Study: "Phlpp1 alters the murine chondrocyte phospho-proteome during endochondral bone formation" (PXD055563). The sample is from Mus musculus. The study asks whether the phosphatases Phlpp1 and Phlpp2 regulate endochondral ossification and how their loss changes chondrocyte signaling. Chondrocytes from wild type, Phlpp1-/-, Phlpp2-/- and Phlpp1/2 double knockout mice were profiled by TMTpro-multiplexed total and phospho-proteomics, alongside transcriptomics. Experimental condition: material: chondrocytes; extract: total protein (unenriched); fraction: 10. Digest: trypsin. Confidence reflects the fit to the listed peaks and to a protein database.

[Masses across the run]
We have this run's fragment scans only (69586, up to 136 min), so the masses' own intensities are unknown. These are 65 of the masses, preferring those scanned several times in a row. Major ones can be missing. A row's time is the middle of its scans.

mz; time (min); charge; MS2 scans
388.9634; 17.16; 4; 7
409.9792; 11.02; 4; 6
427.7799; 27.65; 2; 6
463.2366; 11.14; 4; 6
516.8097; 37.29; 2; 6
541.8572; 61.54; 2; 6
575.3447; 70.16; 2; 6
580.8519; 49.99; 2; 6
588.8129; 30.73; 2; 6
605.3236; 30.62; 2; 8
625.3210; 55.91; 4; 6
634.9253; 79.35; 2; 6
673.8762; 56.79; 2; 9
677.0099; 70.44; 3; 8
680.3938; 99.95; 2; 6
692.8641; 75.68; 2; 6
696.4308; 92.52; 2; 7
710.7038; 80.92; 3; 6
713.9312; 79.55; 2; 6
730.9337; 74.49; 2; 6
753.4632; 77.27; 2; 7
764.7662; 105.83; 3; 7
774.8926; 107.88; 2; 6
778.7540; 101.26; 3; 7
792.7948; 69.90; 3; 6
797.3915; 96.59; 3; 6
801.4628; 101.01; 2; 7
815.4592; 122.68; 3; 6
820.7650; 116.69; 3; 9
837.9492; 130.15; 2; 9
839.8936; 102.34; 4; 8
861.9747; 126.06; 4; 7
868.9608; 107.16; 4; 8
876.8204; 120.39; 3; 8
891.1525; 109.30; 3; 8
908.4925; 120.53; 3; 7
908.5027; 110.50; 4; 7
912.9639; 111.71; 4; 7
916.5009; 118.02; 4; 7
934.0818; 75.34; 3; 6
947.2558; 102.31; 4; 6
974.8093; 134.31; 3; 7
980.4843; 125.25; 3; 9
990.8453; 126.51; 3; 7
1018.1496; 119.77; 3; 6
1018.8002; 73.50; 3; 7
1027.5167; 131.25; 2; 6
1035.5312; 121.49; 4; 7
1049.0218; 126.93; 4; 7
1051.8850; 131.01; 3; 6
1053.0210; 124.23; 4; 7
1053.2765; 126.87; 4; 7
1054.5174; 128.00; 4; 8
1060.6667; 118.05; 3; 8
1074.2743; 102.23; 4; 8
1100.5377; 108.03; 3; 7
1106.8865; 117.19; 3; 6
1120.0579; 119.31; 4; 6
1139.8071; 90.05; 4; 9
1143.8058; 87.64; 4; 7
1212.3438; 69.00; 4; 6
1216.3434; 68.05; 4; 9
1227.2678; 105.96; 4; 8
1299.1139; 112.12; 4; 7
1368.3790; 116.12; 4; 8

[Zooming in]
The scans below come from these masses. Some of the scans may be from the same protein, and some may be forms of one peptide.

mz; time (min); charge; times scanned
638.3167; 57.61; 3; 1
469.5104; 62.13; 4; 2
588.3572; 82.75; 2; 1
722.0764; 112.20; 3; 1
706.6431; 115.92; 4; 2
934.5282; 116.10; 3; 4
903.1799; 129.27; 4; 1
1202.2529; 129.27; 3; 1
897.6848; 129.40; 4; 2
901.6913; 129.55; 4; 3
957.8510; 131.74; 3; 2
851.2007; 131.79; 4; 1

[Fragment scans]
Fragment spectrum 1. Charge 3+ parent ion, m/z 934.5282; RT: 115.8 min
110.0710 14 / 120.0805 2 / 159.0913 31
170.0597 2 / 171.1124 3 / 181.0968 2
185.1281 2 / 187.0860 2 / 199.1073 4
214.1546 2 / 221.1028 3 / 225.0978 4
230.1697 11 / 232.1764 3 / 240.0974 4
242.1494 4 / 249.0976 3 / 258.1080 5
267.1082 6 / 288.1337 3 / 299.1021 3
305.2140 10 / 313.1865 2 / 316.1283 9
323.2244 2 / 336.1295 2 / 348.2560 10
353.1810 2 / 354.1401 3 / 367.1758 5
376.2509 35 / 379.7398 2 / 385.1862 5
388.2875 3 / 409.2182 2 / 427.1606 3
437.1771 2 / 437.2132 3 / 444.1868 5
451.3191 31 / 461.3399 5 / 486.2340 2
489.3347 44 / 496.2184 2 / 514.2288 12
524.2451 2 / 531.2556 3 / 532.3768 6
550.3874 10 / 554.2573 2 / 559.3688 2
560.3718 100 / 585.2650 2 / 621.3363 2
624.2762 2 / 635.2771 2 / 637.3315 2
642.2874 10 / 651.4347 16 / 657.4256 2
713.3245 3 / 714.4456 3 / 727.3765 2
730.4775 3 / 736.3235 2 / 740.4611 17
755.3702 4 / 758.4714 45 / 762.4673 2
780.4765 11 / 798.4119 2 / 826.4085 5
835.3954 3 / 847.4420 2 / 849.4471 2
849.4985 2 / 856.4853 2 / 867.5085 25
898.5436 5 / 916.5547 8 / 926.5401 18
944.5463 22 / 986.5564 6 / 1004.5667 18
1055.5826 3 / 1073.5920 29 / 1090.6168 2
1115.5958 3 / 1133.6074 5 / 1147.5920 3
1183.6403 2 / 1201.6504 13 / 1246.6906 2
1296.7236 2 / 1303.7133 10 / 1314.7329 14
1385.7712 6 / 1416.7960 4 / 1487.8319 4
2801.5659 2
Match: (tmtpro)-ALAPTWEQLALGLEHSETVK(tmtpro), confident
Fragment matches:
- 451.3191: y1
- 550.3874: y2
- 651.4347: y3
- 780.4765: y4
- 867.5085: y5
- 1004.5667: y6
- 1133.6074: y7
- 1246.6906: y8
- 1303.7133: y9
- 1416.7960: y10
- 1487.8319: y11
- 376.2509: b1
- 489.3347: b2
- 560.3718: b3
- 657.4256: b4
- 758.4714: b5
- 944.5463: b6
- 1073.5920: b7
- 1201.6504: b8
- 1314.7329: b9
- 1385.7712: b10
- 762.4673: y4-H2O
- 849.4985: y5-H2O
- 986.5564: y6-H2O
- 1115.5958: y7-H2O
- 856.4853: y13-NH3²⁺
- 740.4611: b5-H2O
- 926.5401: b6-H2O
- 1055.5826: b7-H2O
- 1183.6403: b8-H2O
- 1296.7236: b9-H2O
- 348.2560: a1
- 461.3399: a2
- 532.3768: a3
- 730.4775: a5
- 916.5547: a6
- 2801.5659: prec
- 171.1124: int. LG
- 181.0968: int. PT-H2O
- 185.1281: int. LA
- 199.1073: int. PT
- 214.1546: int. QL-CO
- 225.0978: int. HS
- 240.0974: int. EQ-H2O
- 242.1494: int. QL
- 249.0976: int. EH-H2O
- 258.1080: int. EQ
- 267.1082: int. EH
- 288.1337: int. TW
- 313.1865: int. QLA
- 316.1283: int. WE
- 336.1295: int. EHS-H2O
- 354.1401: int. EHS
- 367.1758: int. PTW-H2O
- 385.1862: int. PTW
- 437.2132: int. GLEH
- 444.1868: int. WEQ
- 514.2288: int. PTWE
- 642.2874: int. PTWEQ
- 755.3702: int. PTWEQL
- 110.0710: imm. H
- 159.0913: imm. W
- 305.2140: whole tag

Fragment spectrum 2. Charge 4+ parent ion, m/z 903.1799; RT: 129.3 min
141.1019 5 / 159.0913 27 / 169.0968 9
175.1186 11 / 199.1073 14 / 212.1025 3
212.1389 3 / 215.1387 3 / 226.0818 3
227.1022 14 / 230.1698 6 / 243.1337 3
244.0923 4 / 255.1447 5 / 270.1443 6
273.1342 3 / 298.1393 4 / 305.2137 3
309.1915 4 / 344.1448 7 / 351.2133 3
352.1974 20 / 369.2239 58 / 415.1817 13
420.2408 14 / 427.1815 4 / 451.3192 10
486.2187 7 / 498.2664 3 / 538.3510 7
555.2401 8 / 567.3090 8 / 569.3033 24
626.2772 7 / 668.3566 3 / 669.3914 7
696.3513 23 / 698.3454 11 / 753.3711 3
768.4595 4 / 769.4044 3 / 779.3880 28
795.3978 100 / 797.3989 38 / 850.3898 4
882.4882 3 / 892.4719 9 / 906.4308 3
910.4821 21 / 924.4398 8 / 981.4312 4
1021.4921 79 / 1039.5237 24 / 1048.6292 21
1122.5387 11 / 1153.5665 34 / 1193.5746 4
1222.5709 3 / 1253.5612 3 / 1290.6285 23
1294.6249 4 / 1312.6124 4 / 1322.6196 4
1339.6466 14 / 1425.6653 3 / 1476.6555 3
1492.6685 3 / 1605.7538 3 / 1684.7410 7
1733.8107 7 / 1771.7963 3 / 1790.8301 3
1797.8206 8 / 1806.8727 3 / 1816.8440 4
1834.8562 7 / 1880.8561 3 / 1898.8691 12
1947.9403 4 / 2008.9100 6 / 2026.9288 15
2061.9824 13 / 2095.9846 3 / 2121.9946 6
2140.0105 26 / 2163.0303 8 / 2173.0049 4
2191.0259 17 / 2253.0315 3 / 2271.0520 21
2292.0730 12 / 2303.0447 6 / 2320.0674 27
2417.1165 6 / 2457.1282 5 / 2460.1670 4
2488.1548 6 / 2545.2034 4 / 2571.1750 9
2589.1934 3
Match: (tmtpro)-DFETLENWMLQTLNEEPATPEPEAEPPR with a sodium ion in place of a proton (+21.982 Da); the site is not settled, probable
Fragment matches:
- 175.1186: y1
- 369.2239: y3
- 498.2664: y4
- 569.3033: y5
- 698.3454: y6
- 795.3978: y7
- 924.4398: y8
- 1021.4921: y9
- 1122.5387: y10
- 1193.5746: y11
- 1290.6285: y12
- 1684.7410: y15
- 1797.8206: y16
- 1898.8691: y17
- 2026.9288: y18
- 2140.0105: y19
- 2271.0520: y20
- 2457.1282: y21
- 2571.1750: y22
- 420.2408: b1
- 567.3090: b2
- 696.3513: b3
- 797.3989: b4
- 910.4821: b5
- 1039.5237: b6
- 1153.5665: b7
- 1339.6466: b8
- 2191.0259: b15
- 2320.0674: b16
- 2417.1165: b17
- 2488.1548: b18
- 2589.1934: b19
- 255.1447: y2-NH3
- 351.2133: y3-H2O
- 352.1974: y3-NH3
- 906.4308: y8-H2O
- 1880.8561: y17-H2O
- 2008.9100: y18-H2O
- 2121.9946: y19-H2O
- 2253.0315: y20-H2O
- 779.3880: b4-H2O
- 892.4719: b5-H2O
- 1322.6196: b8-NH3
- 2173.0049: b15-H2O
- 2303.0447: b16-NH3
- 668.3566: a3
- 769.4044: a4
- 882.4882: a5
- 2163.0303: a15
- 2292.0730: a16
- 2460.1670: a18
- 141.1019: int. PA-CO
- 169.0968: int. PA
- 199.1073: int. TP
- 215.1387: int. TL
- 226.0818: int. EN-H2O
- 227.1022: int. EP
- 243.1337: int. LE
- 244.0923: int. EN
- 270.1443: int. PAT
- 298.1393: int. EPA
- 427.1815: int. EPEA
- 159.0913: imm. W
- 305.2137: whole tag

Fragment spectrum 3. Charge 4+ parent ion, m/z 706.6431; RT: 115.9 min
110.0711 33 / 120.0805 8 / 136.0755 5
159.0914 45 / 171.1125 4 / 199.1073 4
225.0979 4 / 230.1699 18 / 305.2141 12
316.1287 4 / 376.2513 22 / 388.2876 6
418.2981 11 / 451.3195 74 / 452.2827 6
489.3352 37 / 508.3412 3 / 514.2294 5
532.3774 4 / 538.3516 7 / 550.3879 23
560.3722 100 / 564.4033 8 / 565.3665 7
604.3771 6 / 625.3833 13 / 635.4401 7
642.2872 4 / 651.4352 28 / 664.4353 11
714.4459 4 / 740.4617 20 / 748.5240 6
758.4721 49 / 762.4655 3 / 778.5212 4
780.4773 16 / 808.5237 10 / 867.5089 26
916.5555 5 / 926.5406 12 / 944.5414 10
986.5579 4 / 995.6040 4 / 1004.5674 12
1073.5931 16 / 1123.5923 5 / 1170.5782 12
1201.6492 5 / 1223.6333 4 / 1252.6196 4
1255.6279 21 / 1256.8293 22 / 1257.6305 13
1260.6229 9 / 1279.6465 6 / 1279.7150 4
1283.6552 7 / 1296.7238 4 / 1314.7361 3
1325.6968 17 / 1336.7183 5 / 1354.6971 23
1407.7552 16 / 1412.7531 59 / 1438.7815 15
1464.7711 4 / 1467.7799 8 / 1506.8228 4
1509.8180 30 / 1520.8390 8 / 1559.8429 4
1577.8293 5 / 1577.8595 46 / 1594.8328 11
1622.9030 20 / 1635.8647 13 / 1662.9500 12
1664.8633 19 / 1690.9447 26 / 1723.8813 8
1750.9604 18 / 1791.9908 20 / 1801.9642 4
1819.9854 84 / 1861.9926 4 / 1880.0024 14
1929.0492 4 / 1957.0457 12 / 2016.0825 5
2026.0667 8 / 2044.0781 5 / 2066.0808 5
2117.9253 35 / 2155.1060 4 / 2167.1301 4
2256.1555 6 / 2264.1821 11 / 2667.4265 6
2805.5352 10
Match: unknown

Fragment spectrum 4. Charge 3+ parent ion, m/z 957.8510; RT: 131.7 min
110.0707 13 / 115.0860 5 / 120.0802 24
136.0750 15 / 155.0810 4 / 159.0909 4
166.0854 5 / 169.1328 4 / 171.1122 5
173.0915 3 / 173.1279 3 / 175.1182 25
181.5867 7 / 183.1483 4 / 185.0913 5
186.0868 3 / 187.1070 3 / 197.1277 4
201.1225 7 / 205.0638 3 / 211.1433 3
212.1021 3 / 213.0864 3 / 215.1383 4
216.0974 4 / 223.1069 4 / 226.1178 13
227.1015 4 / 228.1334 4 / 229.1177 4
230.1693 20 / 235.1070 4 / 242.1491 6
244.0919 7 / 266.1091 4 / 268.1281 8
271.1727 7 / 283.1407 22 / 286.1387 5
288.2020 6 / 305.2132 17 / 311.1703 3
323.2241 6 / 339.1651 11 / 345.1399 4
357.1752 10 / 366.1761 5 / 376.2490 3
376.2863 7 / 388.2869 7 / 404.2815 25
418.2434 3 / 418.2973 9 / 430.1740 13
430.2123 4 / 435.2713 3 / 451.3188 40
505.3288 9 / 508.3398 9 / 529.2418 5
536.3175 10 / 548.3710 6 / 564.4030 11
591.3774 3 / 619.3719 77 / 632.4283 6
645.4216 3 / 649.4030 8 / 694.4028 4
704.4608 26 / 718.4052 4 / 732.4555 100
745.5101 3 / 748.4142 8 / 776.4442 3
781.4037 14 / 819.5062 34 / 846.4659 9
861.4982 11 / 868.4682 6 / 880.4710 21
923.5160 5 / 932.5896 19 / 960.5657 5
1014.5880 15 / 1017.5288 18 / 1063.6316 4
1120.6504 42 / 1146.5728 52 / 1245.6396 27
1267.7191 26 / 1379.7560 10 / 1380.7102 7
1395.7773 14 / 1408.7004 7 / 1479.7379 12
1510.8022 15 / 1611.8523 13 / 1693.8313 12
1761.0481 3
Match: (tmtpro)-VTNIPQGM(ox)VTDQFGMIGLLTFIR, confident
Fragment matches:
- 175.1182: y1
- 288.2020: y2
- 435.2713: y3
- 536.3175: y4
- 649.4030: y5
- 819.5062: y7
- 932.5896: y8
- 1063.6316: y9
- 1120.6504: y10
- 1267.7191: y11
- 1395.7773: y12
- 1510.8022: y13
- 1611.8523: y14
- 404.2815: b1
- 505.3288: b2
- 619.3719: b3
- 732.4555: b4
- 1014.5880: b7
- 271.1727: y2-NH3
- 418.2434: y3-NH3
- 376.2863: a1
- 591.3774: a3
- 704.4608: a4
- 171.1122: int. IG
- 173.1279: int. VT-CO
- 183.1483: int. IP-CO
- 186.0868: int. QG
- 197.1277: int. LT-H2O
- 201.1225: int. VT
- 205.0638: int. GM(ox)
- 211.1433: int. IP
- 215.1383: int. LT
- 216.0974: int. TN
- 226.1178: int. PQ
- 228.1334: int. NI
- 244.0919: int. DQ
- 283.1407: int. PQG
- 345.1399: int. TDQ
- 430.1740: int. PQGM(ox)
- 529.2418: int. PQGM(ox)V
- 120.0802: imm. F
- 305.2132: whole tag

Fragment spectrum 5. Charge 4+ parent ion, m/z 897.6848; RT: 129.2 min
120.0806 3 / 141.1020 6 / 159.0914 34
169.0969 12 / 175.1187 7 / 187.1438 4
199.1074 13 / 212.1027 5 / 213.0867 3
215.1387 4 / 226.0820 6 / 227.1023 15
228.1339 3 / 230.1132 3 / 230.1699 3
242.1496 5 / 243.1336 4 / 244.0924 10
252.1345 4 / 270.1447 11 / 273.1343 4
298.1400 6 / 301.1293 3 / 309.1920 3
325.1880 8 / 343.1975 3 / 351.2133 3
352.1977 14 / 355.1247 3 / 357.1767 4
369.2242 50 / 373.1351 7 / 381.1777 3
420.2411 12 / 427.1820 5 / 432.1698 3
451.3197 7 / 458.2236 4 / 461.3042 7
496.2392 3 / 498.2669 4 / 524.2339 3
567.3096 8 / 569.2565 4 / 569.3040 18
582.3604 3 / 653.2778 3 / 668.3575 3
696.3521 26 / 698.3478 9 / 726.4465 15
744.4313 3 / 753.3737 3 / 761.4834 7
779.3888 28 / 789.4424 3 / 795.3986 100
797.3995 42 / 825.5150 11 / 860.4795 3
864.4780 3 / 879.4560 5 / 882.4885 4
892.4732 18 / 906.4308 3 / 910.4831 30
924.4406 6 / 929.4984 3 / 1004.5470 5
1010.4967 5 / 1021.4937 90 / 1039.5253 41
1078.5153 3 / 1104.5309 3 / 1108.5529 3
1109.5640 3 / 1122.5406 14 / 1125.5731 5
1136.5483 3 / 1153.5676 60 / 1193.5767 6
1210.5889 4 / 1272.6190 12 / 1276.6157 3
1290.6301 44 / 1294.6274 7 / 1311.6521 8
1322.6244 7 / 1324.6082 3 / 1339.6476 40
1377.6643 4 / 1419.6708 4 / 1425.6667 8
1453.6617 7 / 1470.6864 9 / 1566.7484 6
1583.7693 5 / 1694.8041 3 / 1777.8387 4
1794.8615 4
Against scan 2, the neutral mass is about 21.98 Da lighter. The peaks in common include scan 2's y5, y6, y7, y8, y9, y10, y11 and y12.
Match: (tmtpro)-DFETLENWMLQTLNEEPATPEPEAEPPR, confident
Fragment matches:
- 175.1187: y1
- 369.2242: y3
- 498.2669: y4
- 569.3040: y5
- 698.3478: y6
- 795.3986: y7
- 924.4406: y8
- 1021.4937: y9
- 1122.5406: y10
- 1193.5767: y11
- 1290.6301: y12
- 1419.6708: y13
- 420.2411: b1
- 567.3096: b2
- 696.3521: b3
- 797.3995: b4
- 910.4831: b5
- 1039.5253: b6
- 1153.5676: b7
- 1339.6476: b8
- 1470.6864: b9
- 1583.7693: b10
- 351.2133: y3-H2O
- 352.1977: y3-NH3
- 906.4308: y8-H2O
- 1104.5309: y10-H2O
- 1272.6190: y12-H2O
- 779.3888: b4-H2O
- 892.4732: b5-H2O
- 1136.5483: b7-NH3
- 1322.6244: b8-NH3
- 1453.6617: b9-NH3
- 1566.7484: b10-NH3
- 1694.8041: b11-NH3
- 1794.8615: b12-H2O
- 668.3575: a3
- 882.4885: a5
- 1125.5731: a7
- 1311.6521: a8
- 141.1020: int. PA-CO
- 169.0969: int. PA
- 187.1438: int. TL-CO
- 199.1074: int. TP
- 212.1027: int. QT-H2O
- 215.1387: int. TL
- 226.0820: int. EN-H2O
- 227.1023: int. EP
- 228.1339: int. LN
- 230.1132: int. QT
- 242.1496: int. LQ
- 243.1336: int. LE
- 244.0924: int. EN
- 252.1345: int. PAT-H2O
- 270.1447: int. PAT
- 273.1343: int. NW-CO
- 298.1400: int. EPA
- 301.1293: int. NW
- 325.1880: int. LQT-H2O
- 343.1975: int. LQT
- 355.1247: int. NEE-H2O
- 357.1767: int. LEN
- 373.1351: int. NEE
- 427.1820: int. EEPA
- 432.1698: int. NWM
- 458.2236: int. TLEN
- 496.2392: int. PATPE
- 524.2339: int. PEPEA
- 653.2778: int. PEPEAE
- 120.0806: imm. F
- 159.0914: imm. W

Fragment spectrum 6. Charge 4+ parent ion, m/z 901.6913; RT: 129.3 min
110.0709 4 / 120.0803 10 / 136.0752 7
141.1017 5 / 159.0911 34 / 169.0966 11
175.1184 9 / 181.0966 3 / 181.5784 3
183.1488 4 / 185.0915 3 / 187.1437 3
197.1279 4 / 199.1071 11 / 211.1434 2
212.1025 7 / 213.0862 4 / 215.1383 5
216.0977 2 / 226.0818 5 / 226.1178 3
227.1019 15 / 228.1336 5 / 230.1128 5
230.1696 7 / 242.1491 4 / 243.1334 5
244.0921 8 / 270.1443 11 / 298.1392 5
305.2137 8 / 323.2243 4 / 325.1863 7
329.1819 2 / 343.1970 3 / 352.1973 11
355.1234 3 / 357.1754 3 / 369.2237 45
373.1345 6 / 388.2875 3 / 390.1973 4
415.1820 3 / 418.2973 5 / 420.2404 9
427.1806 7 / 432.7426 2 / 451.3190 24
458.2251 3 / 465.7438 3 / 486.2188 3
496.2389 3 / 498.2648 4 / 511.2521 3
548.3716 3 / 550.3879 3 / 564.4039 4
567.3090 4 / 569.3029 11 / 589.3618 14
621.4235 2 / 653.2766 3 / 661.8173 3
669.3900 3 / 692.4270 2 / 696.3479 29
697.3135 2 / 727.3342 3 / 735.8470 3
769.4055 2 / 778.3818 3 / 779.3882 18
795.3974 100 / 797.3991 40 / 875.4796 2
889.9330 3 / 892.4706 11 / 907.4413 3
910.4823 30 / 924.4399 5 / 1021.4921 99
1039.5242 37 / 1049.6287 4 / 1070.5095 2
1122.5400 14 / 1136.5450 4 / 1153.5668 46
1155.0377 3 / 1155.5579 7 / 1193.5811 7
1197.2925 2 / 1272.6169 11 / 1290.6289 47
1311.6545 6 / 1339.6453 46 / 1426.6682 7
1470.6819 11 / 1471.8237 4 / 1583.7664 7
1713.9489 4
Against scan 5, the neutral mass is about 16.03 Da heavier. Recurring here: scan 5's y4, y5, y7, y8, y9, y10, y11 and y12.
Match: (tmtpro)-DFETLENWM(ox)LQTLNEEPATPEPEAEPPR, possible / (tmtpro)-DFETLENWMLQTLNEEP(ox)ATPEPEAEPPR, possible
The doubt is over which residue is modified.
Fragment matches under the best match:
- 175.1184: y1
- 369.2237: y3
- 498.2648: y4
- 569.3029: y5
- 795.3974: y7
- 924.4399: y8
- 1021.4921: y9
- 511.2521: y9²⁺
- 1122.5400: y10
- 1193.5811: y11
- 1290.6289: y12
- 420.2404: b1
- 567.3090: b2
- 696.3479: b3
- 797.3991: b4
- 910.4823: b5
- 1039.5242: b6
- 1153.5668: b7
- 1339.6453: b8
- 352.1973: y3-NH3
- 1272.6169: y12-H2O
- 779.3882: b4-H2O
- 892.4706: b5-H2O
- 1136.5450: b7-NH3
- 769.4055: a4
- 1311.6545: a8
- 141.1017: int. PA-CO
- 169.0966: int. PA
- 181.0966: int. TP-H2O
- 187.1437: int. TL-CO
- 197.1279: int. TL-H2O
- 199.1071: int. TP
- 212.1025: int. QT-H2O
- 215.1383: int. TL
- 216.0977: int. EN-CO
- 226.0818: int. EN-H2O
- 227.1019: int. EP
- 228.1336: int. LN
- 230.1128: int. QT
- 242.1491: int. LQ
- 243.1334: int. LE
- 244.0921: int. EN
- 270.1443: int. PAT
- 298.1392: int. EPA
- 325.1863: int. LQT-H2O
- 329.1819: int. TLN
- 343.1970: int. LQT
- 355.1234: int. NEE-H2O
- 357.1754: int. LEN
- 373.1345: int. NEE
- 427.1806: int. EEPA
- 458.2251: int. TLEN
- 486.2188: int. LNEE
- 496.2389: int. PATPE
- 653.2766: int. PEPEAE
- 120.0803: imm. F
- 159.0911: imm. W
- 305.2137: whole tag

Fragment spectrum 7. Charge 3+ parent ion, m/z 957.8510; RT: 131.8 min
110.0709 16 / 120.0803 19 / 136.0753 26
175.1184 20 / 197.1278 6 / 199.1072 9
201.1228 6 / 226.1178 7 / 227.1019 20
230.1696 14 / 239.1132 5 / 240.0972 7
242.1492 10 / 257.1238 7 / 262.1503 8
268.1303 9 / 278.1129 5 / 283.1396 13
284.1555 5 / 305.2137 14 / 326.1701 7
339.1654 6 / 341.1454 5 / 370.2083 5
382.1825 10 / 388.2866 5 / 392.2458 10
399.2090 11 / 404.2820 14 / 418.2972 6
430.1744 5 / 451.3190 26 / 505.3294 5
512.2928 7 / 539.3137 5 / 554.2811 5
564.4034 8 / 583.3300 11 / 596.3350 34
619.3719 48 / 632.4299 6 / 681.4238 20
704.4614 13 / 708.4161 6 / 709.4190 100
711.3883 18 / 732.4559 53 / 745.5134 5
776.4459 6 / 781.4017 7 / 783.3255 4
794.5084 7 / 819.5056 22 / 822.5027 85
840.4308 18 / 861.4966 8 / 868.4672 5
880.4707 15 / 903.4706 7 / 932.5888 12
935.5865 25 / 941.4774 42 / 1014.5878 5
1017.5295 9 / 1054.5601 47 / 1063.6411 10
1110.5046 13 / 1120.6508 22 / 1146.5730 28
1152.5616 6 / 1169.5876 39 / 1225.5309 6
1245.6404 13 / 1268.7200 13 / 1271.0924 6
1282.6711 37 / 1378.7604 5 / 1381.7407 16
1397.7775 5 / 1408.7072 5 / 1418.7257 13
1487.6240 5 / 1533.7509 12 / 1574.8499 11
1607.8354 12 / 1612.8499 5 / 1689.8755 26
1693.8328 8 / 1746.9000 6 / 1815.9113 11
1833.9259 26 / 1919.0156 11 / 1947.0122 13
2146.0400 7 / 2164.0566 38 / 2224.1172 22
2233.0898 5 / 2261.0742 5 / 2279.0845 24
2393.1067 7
Same precursor as scan 4 and at about the same time. The peaks in common include scan 4's b2, b3, b4, b7, y1, y7, y8 and y10.
Match: (tmtpro)-VTNIPQGM(ox)VTDQFGMIGLLTFIR, probable
Fragment matches:
- 175.1184: y1
- 819.5056: y7
- 932.5888: y8
- 1120.6508: y10
- 404.2820: b1
- 505.3294: b2
- 619.3719: b3
- 732.4559: b4
- 1014.5878: b7
- 1378.7604: y12-NH3
- 704.4614: a4
- 120.0803: imm. F
- 305.2137: whole tag

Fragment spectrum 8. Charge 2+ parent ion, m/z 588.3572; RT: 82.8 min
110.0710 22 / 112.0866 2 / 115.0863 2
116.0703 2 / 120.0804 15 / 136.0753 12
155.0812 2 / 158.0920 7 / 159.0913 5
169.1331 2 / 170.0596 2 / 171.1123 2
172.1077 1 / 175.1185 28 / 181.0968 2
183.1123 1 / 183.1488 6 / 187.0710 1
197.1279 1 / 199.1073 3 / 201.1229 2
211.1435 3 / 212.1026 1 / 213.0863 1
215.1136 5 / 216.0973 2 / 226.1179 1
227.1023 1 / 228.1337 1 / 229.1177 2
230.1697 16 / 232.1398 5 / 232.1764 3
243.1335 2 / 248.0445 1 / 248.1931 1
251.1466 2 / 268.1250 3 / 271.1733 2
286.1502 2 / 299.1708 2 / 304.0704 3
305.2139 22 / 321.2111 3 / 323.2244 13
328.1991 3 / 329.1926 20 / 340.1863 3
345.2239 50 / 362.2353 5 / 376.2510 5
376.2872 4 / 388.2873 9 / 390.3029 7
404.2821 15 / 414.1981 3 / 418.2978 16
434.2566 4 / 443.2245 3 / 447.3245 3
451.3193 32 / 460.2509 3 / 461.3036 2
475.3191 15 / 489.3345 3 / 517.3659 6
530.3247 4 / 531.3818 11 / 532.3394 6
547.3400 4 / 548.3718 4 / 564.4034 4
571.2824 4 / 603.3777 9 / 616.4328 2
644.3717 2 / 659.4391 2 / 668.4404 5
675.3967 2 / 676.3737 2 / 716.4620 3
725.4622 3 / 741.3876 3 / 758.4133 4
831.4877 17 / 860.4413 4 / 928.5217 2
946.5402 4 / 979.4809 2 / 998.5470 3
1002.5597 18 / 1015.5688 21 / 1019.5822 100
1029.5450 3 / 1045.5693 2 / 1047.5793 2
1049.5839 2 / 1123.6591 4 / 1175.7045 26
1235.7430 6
Match: (tmtpro)-LNALDLGR, confident
Fragment matches:
- 175.1185: y1
- 232.1398: y2
- 345.2239: y3
- 460.2509: y4
- 644.3717: y6
- 758.4133: y7
- 418.2978: b1
- 532.3394: b2
- 603.3777: b3
- 716.4620: b4
- 831.4877: b5
- 158.0920: y1-NH3
- 215.1136: y2-NH3
- 328.1991: y3-NH3
- 443.2245: y4-NH3
- 741.3876: y7-NH3
- 390.3029: a1
- 1175.7045: prec
- 299.1708: int. NAL
- 414.1981: int. NALD
- 112.0866: imm. R-NH3
- 305.2139: whole tag

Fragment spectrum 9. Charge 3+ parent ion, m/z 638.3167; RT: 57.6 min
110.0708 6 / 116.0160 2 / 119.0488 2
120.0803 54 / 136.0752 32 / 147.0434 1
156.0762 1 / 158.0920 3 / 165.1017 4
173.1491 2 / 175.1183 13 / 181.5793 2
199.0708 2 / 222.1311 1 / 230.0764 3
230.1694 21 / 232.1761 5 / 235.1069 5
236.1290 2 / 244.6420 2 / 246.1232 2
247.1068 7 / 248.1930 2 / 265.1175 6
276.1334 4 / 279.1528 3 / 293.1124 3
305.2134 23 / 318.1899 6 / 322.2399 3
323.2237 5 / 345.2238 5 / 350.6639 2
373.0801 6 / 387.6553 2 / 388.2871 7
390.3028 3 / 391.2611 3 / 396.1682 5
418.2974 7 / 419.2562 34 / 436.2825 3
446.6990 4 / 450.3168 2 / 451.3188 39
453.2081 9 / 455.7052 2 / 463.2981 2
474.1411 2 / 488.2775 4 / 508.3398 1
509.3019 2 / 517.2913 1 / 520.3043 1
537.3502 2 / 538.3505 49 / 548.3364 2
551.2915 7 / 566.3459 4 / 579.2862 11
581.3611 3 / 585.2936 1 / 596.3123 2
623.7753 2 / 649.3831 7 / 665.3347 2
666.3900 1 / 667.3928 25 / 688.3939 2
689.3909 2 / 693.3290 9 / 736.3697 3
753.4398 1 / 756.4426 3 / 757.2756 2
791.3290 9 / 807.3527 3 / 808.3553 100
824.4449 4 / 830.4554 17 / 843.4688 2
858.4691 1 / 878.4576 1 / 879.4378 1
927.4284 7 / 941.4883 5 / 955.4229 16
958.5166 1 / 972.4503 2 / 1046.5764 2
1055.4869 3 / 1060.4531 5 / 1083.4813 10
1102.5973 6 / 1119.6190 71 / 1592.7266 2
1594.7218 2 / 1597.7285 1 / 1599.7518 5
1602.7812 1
Match: (tmtpro)-NC(cam)NDFQYESK(tmtpro), confident
Fragment matches:
- 451.3188: y1
- 538.3505: y2
- 667.3928: y3
- 830.4554: y4
- 958.5166: y5
- 419.2562: b1
- 579.2862: b2
- 693.3290: b3
- 808.3553: b4
- 955.4229: b5
- 1083.4813: b6
- 649.3831: y3-H2O
- 941.4883: y5-NH3
- 791.3290: b4-NH3
- 391.2611: a1
- 551.2915: a2
- 665.3347: a3
- 927.4284: a5
- 1055.4869: a6
- 230.0764: int. ND
- 265.1175: int. YE-CO
- 276.1334: int. FQ
- 293.1124: int. YE
- 120.0803: imm. F
- 136.0752: imm. Y
- 305.2134: whole tag

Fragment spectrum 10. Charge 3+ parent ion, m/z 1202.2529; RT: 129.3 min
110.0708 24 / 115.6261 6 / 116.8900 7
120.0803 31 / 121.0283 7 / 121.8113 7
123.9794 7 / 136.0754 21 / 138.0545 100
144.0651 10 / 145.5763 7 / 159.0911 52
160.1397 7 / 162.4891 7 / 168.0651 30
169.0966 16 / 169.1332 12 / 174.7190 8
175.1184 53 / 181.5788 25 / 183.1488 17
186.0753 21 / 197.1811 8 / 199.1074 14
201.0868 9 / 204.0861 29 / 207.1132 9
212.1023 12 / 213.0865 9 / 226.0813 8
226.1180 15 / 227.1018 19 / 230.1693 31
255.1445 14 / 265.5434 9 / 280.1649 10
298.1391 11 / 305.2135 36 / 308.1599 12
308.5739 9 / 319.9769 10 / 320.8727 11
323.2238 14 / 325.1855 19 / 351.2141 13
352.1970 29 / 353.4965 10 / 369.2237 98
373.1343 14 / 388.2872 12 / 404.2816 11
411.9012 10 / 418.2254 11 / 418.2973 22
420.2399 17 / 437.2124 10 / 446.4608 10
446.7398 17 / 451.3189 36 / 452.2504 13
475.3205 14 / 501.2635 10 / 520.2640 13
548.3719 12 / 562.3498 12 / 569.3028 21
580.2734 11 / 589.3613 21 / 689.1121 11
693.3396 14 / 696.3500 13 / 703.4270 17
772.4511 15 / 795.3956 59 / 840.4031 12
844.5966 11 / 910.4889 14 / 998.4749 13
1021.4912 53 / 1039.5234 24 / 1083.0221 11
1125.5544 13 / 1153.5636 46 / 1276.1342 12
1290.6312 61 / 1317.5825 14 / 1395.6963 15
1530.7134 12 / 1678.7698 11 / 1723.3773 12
Match: (tmtpro)-DFETLENWM(ox)LQTLNEEPATPEPEAEPPR via the M+1 peak, likely / (tmtpro)-DFETLENW(ox)MLQTLNEEPATPEPEAEPPR via the M+1 peak, unlikely
The doubt is over which residue is modified.
Fragment matches under the best match:
- 175.1184: y1
- 369.2237: y3
- 569.3028: y5
- 795.3956: y7
- 1021.4912: y9
- 1290.6312: y12
- 420.2399: b1
- 696.3500: b3
- 910.4889: b5
- 1039.5234: b6
- 1153.5636: b7
- 255.1445: y2-NH3
- 351.2141: y3-H2O
- 352.1970: y3-NH3
- 1530.7134: y14-H2O
- 298.1391: int. EPA
- 373.1343: int. NEE
- 120.0803: imm. F
- 159.0911: imm. W
- 305.2135: whole tag

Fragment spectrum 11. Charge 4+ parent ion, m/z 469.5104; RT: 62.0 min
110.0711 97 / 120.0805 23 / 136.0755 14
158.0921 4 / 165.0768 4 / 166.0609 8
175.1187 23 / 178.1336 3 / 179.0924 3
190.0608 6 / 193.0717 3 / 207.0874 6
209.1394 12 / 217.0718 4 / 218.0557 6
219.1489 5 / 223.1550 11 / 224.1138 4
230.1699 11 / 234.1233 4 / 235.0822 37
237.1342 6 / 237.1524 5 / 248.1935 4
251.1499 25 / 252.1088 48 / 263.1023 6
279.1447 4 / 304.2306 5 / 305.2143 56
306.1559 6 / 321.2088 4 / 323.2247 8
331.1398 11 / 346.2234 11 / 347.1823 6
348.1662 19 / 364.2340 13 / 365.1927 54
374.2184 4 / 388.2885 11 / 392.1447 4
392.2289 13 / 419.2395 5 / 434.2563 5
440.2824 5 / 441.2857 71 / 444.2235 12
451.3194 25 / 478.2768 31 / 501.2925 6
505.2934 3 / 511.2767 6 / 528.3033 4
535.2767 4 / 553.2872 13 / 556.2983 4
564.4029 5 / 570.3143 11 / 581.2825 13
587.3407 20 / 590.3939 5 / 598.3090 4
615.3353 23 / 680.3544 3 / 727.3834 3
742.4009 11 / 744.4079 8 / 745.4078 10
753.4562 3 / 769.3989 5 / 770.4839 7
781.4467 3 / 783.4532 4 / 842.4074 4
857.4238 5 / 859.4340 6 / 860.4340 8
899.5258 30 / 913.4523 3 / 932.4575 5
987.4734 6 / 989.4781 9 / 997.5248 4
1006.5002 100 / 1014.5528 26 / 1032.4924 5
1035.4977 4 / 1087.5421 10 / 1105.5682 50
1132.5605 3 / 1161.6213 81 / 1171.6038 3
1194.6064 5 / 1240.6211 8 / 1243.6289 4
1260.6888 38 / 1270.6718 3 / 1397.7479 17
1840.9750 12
Match: NHLLHVFDEYK(tmtpro)R, confident
Fragment matches:
- 175.1187: y1
- 770.4839: y3
- 899.5258: y4
- 1014.5528: y5
- 1161.6213: y6
- 1260.6888: y7
- 1397.7479: y8
- 252.1088: b2
- 365.1927: b3
- 478.2768: b4
- 615.3353: b5
- 158.0921: y1-NH3
- 590.3939: y2-NH3
- 753.4562: y3-NH3
- 997.5248: y5-NH3
- 235.0822: b2-NH3
- 347.1823: b3-H2O
- 348.1662: b3-NH3
- 598.3090: b5-NH3
- 224.1138: a2
- 587.3407: a5
- 209.1394: int. HV-CO
- 223.1550: int. HL-CO
- 237.1342: int. HV
- 251.1499: int. HL
- 263.1023: int. FD
- 364.2340: int. HLL
- 392.1447: int. FDE
- 501.2925: int. HLLH
- 110.0711: imm. H
- 120.0805: imm. F
- 136.0755: imm. Y
- 305.2143: whole tag

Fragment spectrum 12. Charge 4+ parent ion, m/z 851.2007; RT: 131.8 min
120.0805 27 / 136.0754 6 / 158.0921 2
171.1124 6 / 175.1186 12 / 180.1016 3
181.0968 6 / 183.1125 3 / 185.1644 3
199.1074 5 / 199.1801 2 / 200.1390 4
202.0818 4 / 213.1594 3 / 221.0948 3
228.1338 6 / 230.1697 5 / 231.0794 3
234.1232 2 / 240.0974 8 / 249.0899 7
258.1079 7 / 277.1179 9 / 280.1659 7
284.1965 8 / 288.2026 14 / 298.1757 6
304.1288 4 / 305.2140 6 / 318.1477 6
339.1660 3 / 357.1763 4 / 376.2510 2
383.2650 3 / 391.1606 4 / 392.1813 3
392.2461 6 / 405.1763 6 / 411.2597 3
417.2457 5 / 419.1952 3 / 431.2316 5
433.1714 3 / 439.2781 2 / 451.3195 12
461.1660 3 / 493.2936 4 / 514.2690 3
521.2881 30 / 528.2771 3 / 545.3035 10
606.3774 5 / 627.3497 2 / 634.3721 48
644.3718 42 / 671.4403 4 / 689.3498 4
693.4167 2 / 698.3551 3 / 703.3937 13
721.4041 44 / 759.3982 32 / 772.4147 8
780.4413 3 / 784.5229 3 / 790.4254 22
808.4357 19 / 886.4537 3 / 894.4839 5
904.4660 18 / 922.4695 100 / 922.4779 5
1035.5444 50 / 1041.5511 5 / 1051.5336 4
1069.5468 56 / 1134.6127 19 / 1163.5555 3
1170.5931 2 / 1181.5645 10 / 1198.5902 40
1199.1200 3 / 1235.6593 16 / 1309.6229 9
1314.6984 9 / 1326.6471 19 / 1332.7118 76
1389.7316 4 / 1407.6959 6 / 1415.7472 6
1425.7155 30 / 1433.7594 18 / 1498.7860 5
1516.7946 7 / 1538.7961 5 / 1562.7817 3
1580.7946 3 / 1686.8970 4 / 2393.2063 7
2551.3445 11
Match: (tmtpro)-SELSSNFEQVILGLM(ox)TPTVLYDVQELR, confident
Fragment matches:
- 175.1186: y1
- 288.2026: y2
- 417.2457: y3
- 545.3035: y4
- 644.3718: y5
- 759.3982: y6
- 922.4695: y7
- 1035.5444: y8
- 1134.6127: y9
- 1235.6593: y10
- 1332.7118: y11
- 1433.7594: y12
- 1580.7946: y13
- 392.2461: b1
- 521.2881: b2
- 634.3721: b3
- 721.4041: b4
- 808.4357: b5
- 922.4779: b6
- 1069.5468: b7
- 1198.5902: b8
- 1326.6471: b9
- 1425.7155: b10
- 1538.7961: b11
- 158.0921: y1-NH3
- 528.2771: y4-NH3
- 627.3497: y5-NH3
- 1314.6984: y11-H2O
- 1415.7472: y12-H2O
- 1516.7946: y13-CH4SO
- 1562.7817: y13-H2O
- 1686.8970: y15-CH4SO
- 703.3937: b4-H2O
- 790.4254: b5-H2O
- 904.4660: b6-H2O
- 1051.5336: b7-H2O
- 1181.5645: b8-NH3
- 1309.6229: b9-NH3
- 1407.6959: b10-H2O
- 493.2936: a2
- 606.3774: a3
- 780.4413: a5
- 894.4839: a6
- 1041.5511: a7
- 1170.5931: a8
- 171.1124: int. LG
- 181.0968: int. TP-H2O
- 185.1644: int. VI-CO
- 199.1074: int. TP
- 200.1390: int. QV-CO
- 202.0818: int. SN
- 213.1594: int. VI
- 221.0948: int. M(ox)T-CO
- 228.1338: int. QV
- 231.0794: int. M(ox)T-H2O
- 240.0974: int. EQ-H2O
- 249.0899: int. M(ox)T
- 258.1079: int. EQ
- 277.1179: int. FE
- 280.1659: int. PTV-H2O
- 284.1965: int. ILG
- 298.1757: int. PTV
- 318.1477: int. GLM(ox)
- 339.1660: int. EQV-H2O
- 357.1763: int. EQV
- 383.2650: int. VILG
- 391.1606: int. NFE
- 392.1813: int. LYD
- 405.1763: int. FEQ
- 411.2597: int. PTVL
- 419.1952: int. GLM(ox)T
- 431.2316: int. LGLM(ox)
- 689.3498: int. PTVLYD
- 120.0805: imm. F
- 136.0754: imm. Y
- 305.2140: whole tag

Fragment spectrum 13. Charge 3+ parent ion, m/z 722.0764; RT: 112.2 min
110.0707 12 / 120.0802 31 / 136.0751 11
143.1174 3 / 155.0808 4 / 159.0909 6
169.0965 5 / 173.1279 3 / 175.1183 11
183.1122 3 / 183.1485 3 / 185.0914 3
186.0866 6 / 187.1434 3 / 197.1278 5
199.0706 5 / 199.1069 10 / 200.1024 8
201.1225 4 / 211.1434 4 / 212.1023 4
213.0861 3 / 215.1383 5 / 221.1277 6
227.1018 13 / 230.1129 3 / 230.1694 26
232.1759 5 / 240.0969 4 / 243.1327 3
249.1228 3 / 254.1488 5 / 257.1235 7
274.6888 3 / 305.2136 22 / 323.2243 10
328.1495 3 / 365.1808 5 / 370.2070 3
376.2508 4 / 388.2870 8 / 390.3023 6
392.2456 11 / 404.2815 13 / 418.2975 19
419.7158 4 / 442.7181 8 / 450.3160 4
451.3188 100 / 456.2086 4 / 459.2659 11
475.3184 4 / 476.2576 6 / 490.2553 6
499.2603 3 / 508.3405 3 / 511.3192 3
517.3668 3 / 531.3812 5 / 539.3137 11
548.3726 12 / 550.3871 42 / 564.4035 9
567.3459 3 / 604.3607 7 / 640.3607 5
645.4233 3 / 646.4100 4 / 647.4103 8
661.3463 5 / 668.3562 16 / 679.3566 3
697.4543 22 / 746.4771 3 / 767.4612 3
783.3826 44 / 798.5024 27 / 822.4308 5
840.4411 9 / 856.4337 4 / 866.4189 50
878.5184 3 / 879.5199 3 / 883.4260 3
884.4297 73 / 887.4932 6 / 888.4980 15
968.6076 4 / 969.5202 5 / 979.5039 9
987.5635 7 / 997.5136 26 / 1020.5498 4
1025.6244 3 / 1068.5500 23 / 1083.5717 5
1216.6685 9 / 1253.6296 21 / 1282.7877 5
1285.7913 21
Match: (tmtpro)-SFEDTIAQGITFVK(tmtpro), confident
Fragment matches:
- 451.3188: y1
- 550.3871: y2
- 697.4543: y3
- 798.5024: y4
- 968.6076: y6
- 392.2456: b1
- 539.3137: b2
- 668.3562: b3
- 783.3826: b4
- 884.4297: b5
- 997.5136: b6
- 1068.5500: b7
- 1253.6296: b9
- 866.4189: b5-H2O
- 979.5039: b6-H2O
- 511.3192: a2
- 640.3607: a3
- 856.4337: a5
- 969.5202: a6
- 186.0866: int. QG
- 187.1434: int. TI-CO
- 197.1278: int. TI-H2O
- 200.1024: int. AQ
- 215.1383: int. TI
- 221.1277: int. TF-CO
- 249.1228: int. TF
- 257.1235: int. AQG
- 370.2070: int. IAQG
- 120.0802: imm. F
- 305.2136: whole tag

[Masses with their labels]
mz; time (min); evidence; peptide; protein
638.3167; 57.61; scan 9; (tmtpro)-NC(cam)NDFQYESK(tmtpro); Ywhah
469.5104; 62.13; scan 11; NHLLHVFDEYK(tmtpro)R; Anxa4
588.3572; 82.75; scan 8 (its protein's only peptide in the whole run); (tmtpro)-LNALDLGR; Eef2k (rests on one peptide)
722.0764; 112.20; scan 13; (tmtpro)-SFEDTIAQGITFVK(tmtpro); Txndc5
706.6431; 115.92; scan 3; unlabelled; -
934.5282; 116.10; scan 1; (tmtpro)-ALAPTWEQLALGLEHSETVK(tmtpro); Txndc5
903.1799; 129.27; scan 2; (tmtpro)-DFETLENWMLQTLNEEPATPEPEAEPPR with a sodium ion in place of a proton (+21.982 Da); the site is not settled; Txndc5
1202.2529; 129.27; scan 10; (tmtpro)-DFETLENWM(ox)LQTLNEEPATPEPEAEPPR via the M+1 peak (site uncertain); Txndc5
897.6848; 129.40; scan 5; (tmtpro)-DFETLENWMLQTLNEEPATPEPEAEPPR; Txndc5
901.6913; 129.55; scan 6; (tmtpro)-DFETLENWM(ox)LQTLNEEPATPEPEAEPPR (site uncertain); Txndc5
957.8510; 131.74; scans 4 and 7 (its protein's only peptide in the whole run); (tmtpro)-VTNIPQGM(ox)VTDQFGMIGLLTFIR; Cnot2 (rests on one peptide)
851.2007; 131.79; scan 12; (tmtpro)-SELSSNFEQVILGLM(ox)TPTVLYDVQELR; Anxa4

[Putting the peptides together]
- Scans 1, 2, 5, 6, 10 and 13: 3 peptides of Thioredoxin domain-containing protein 5 (Txndc5, Q91W90). These scans cover residues 142-169, 208-227 and 316-329 of its 417 residues.
- Scans 11 and 12: 2 peptides of Annexin A4 (Anxa4, P97429). These scans cover residues 70-96 and 203-214 of its 319 residues.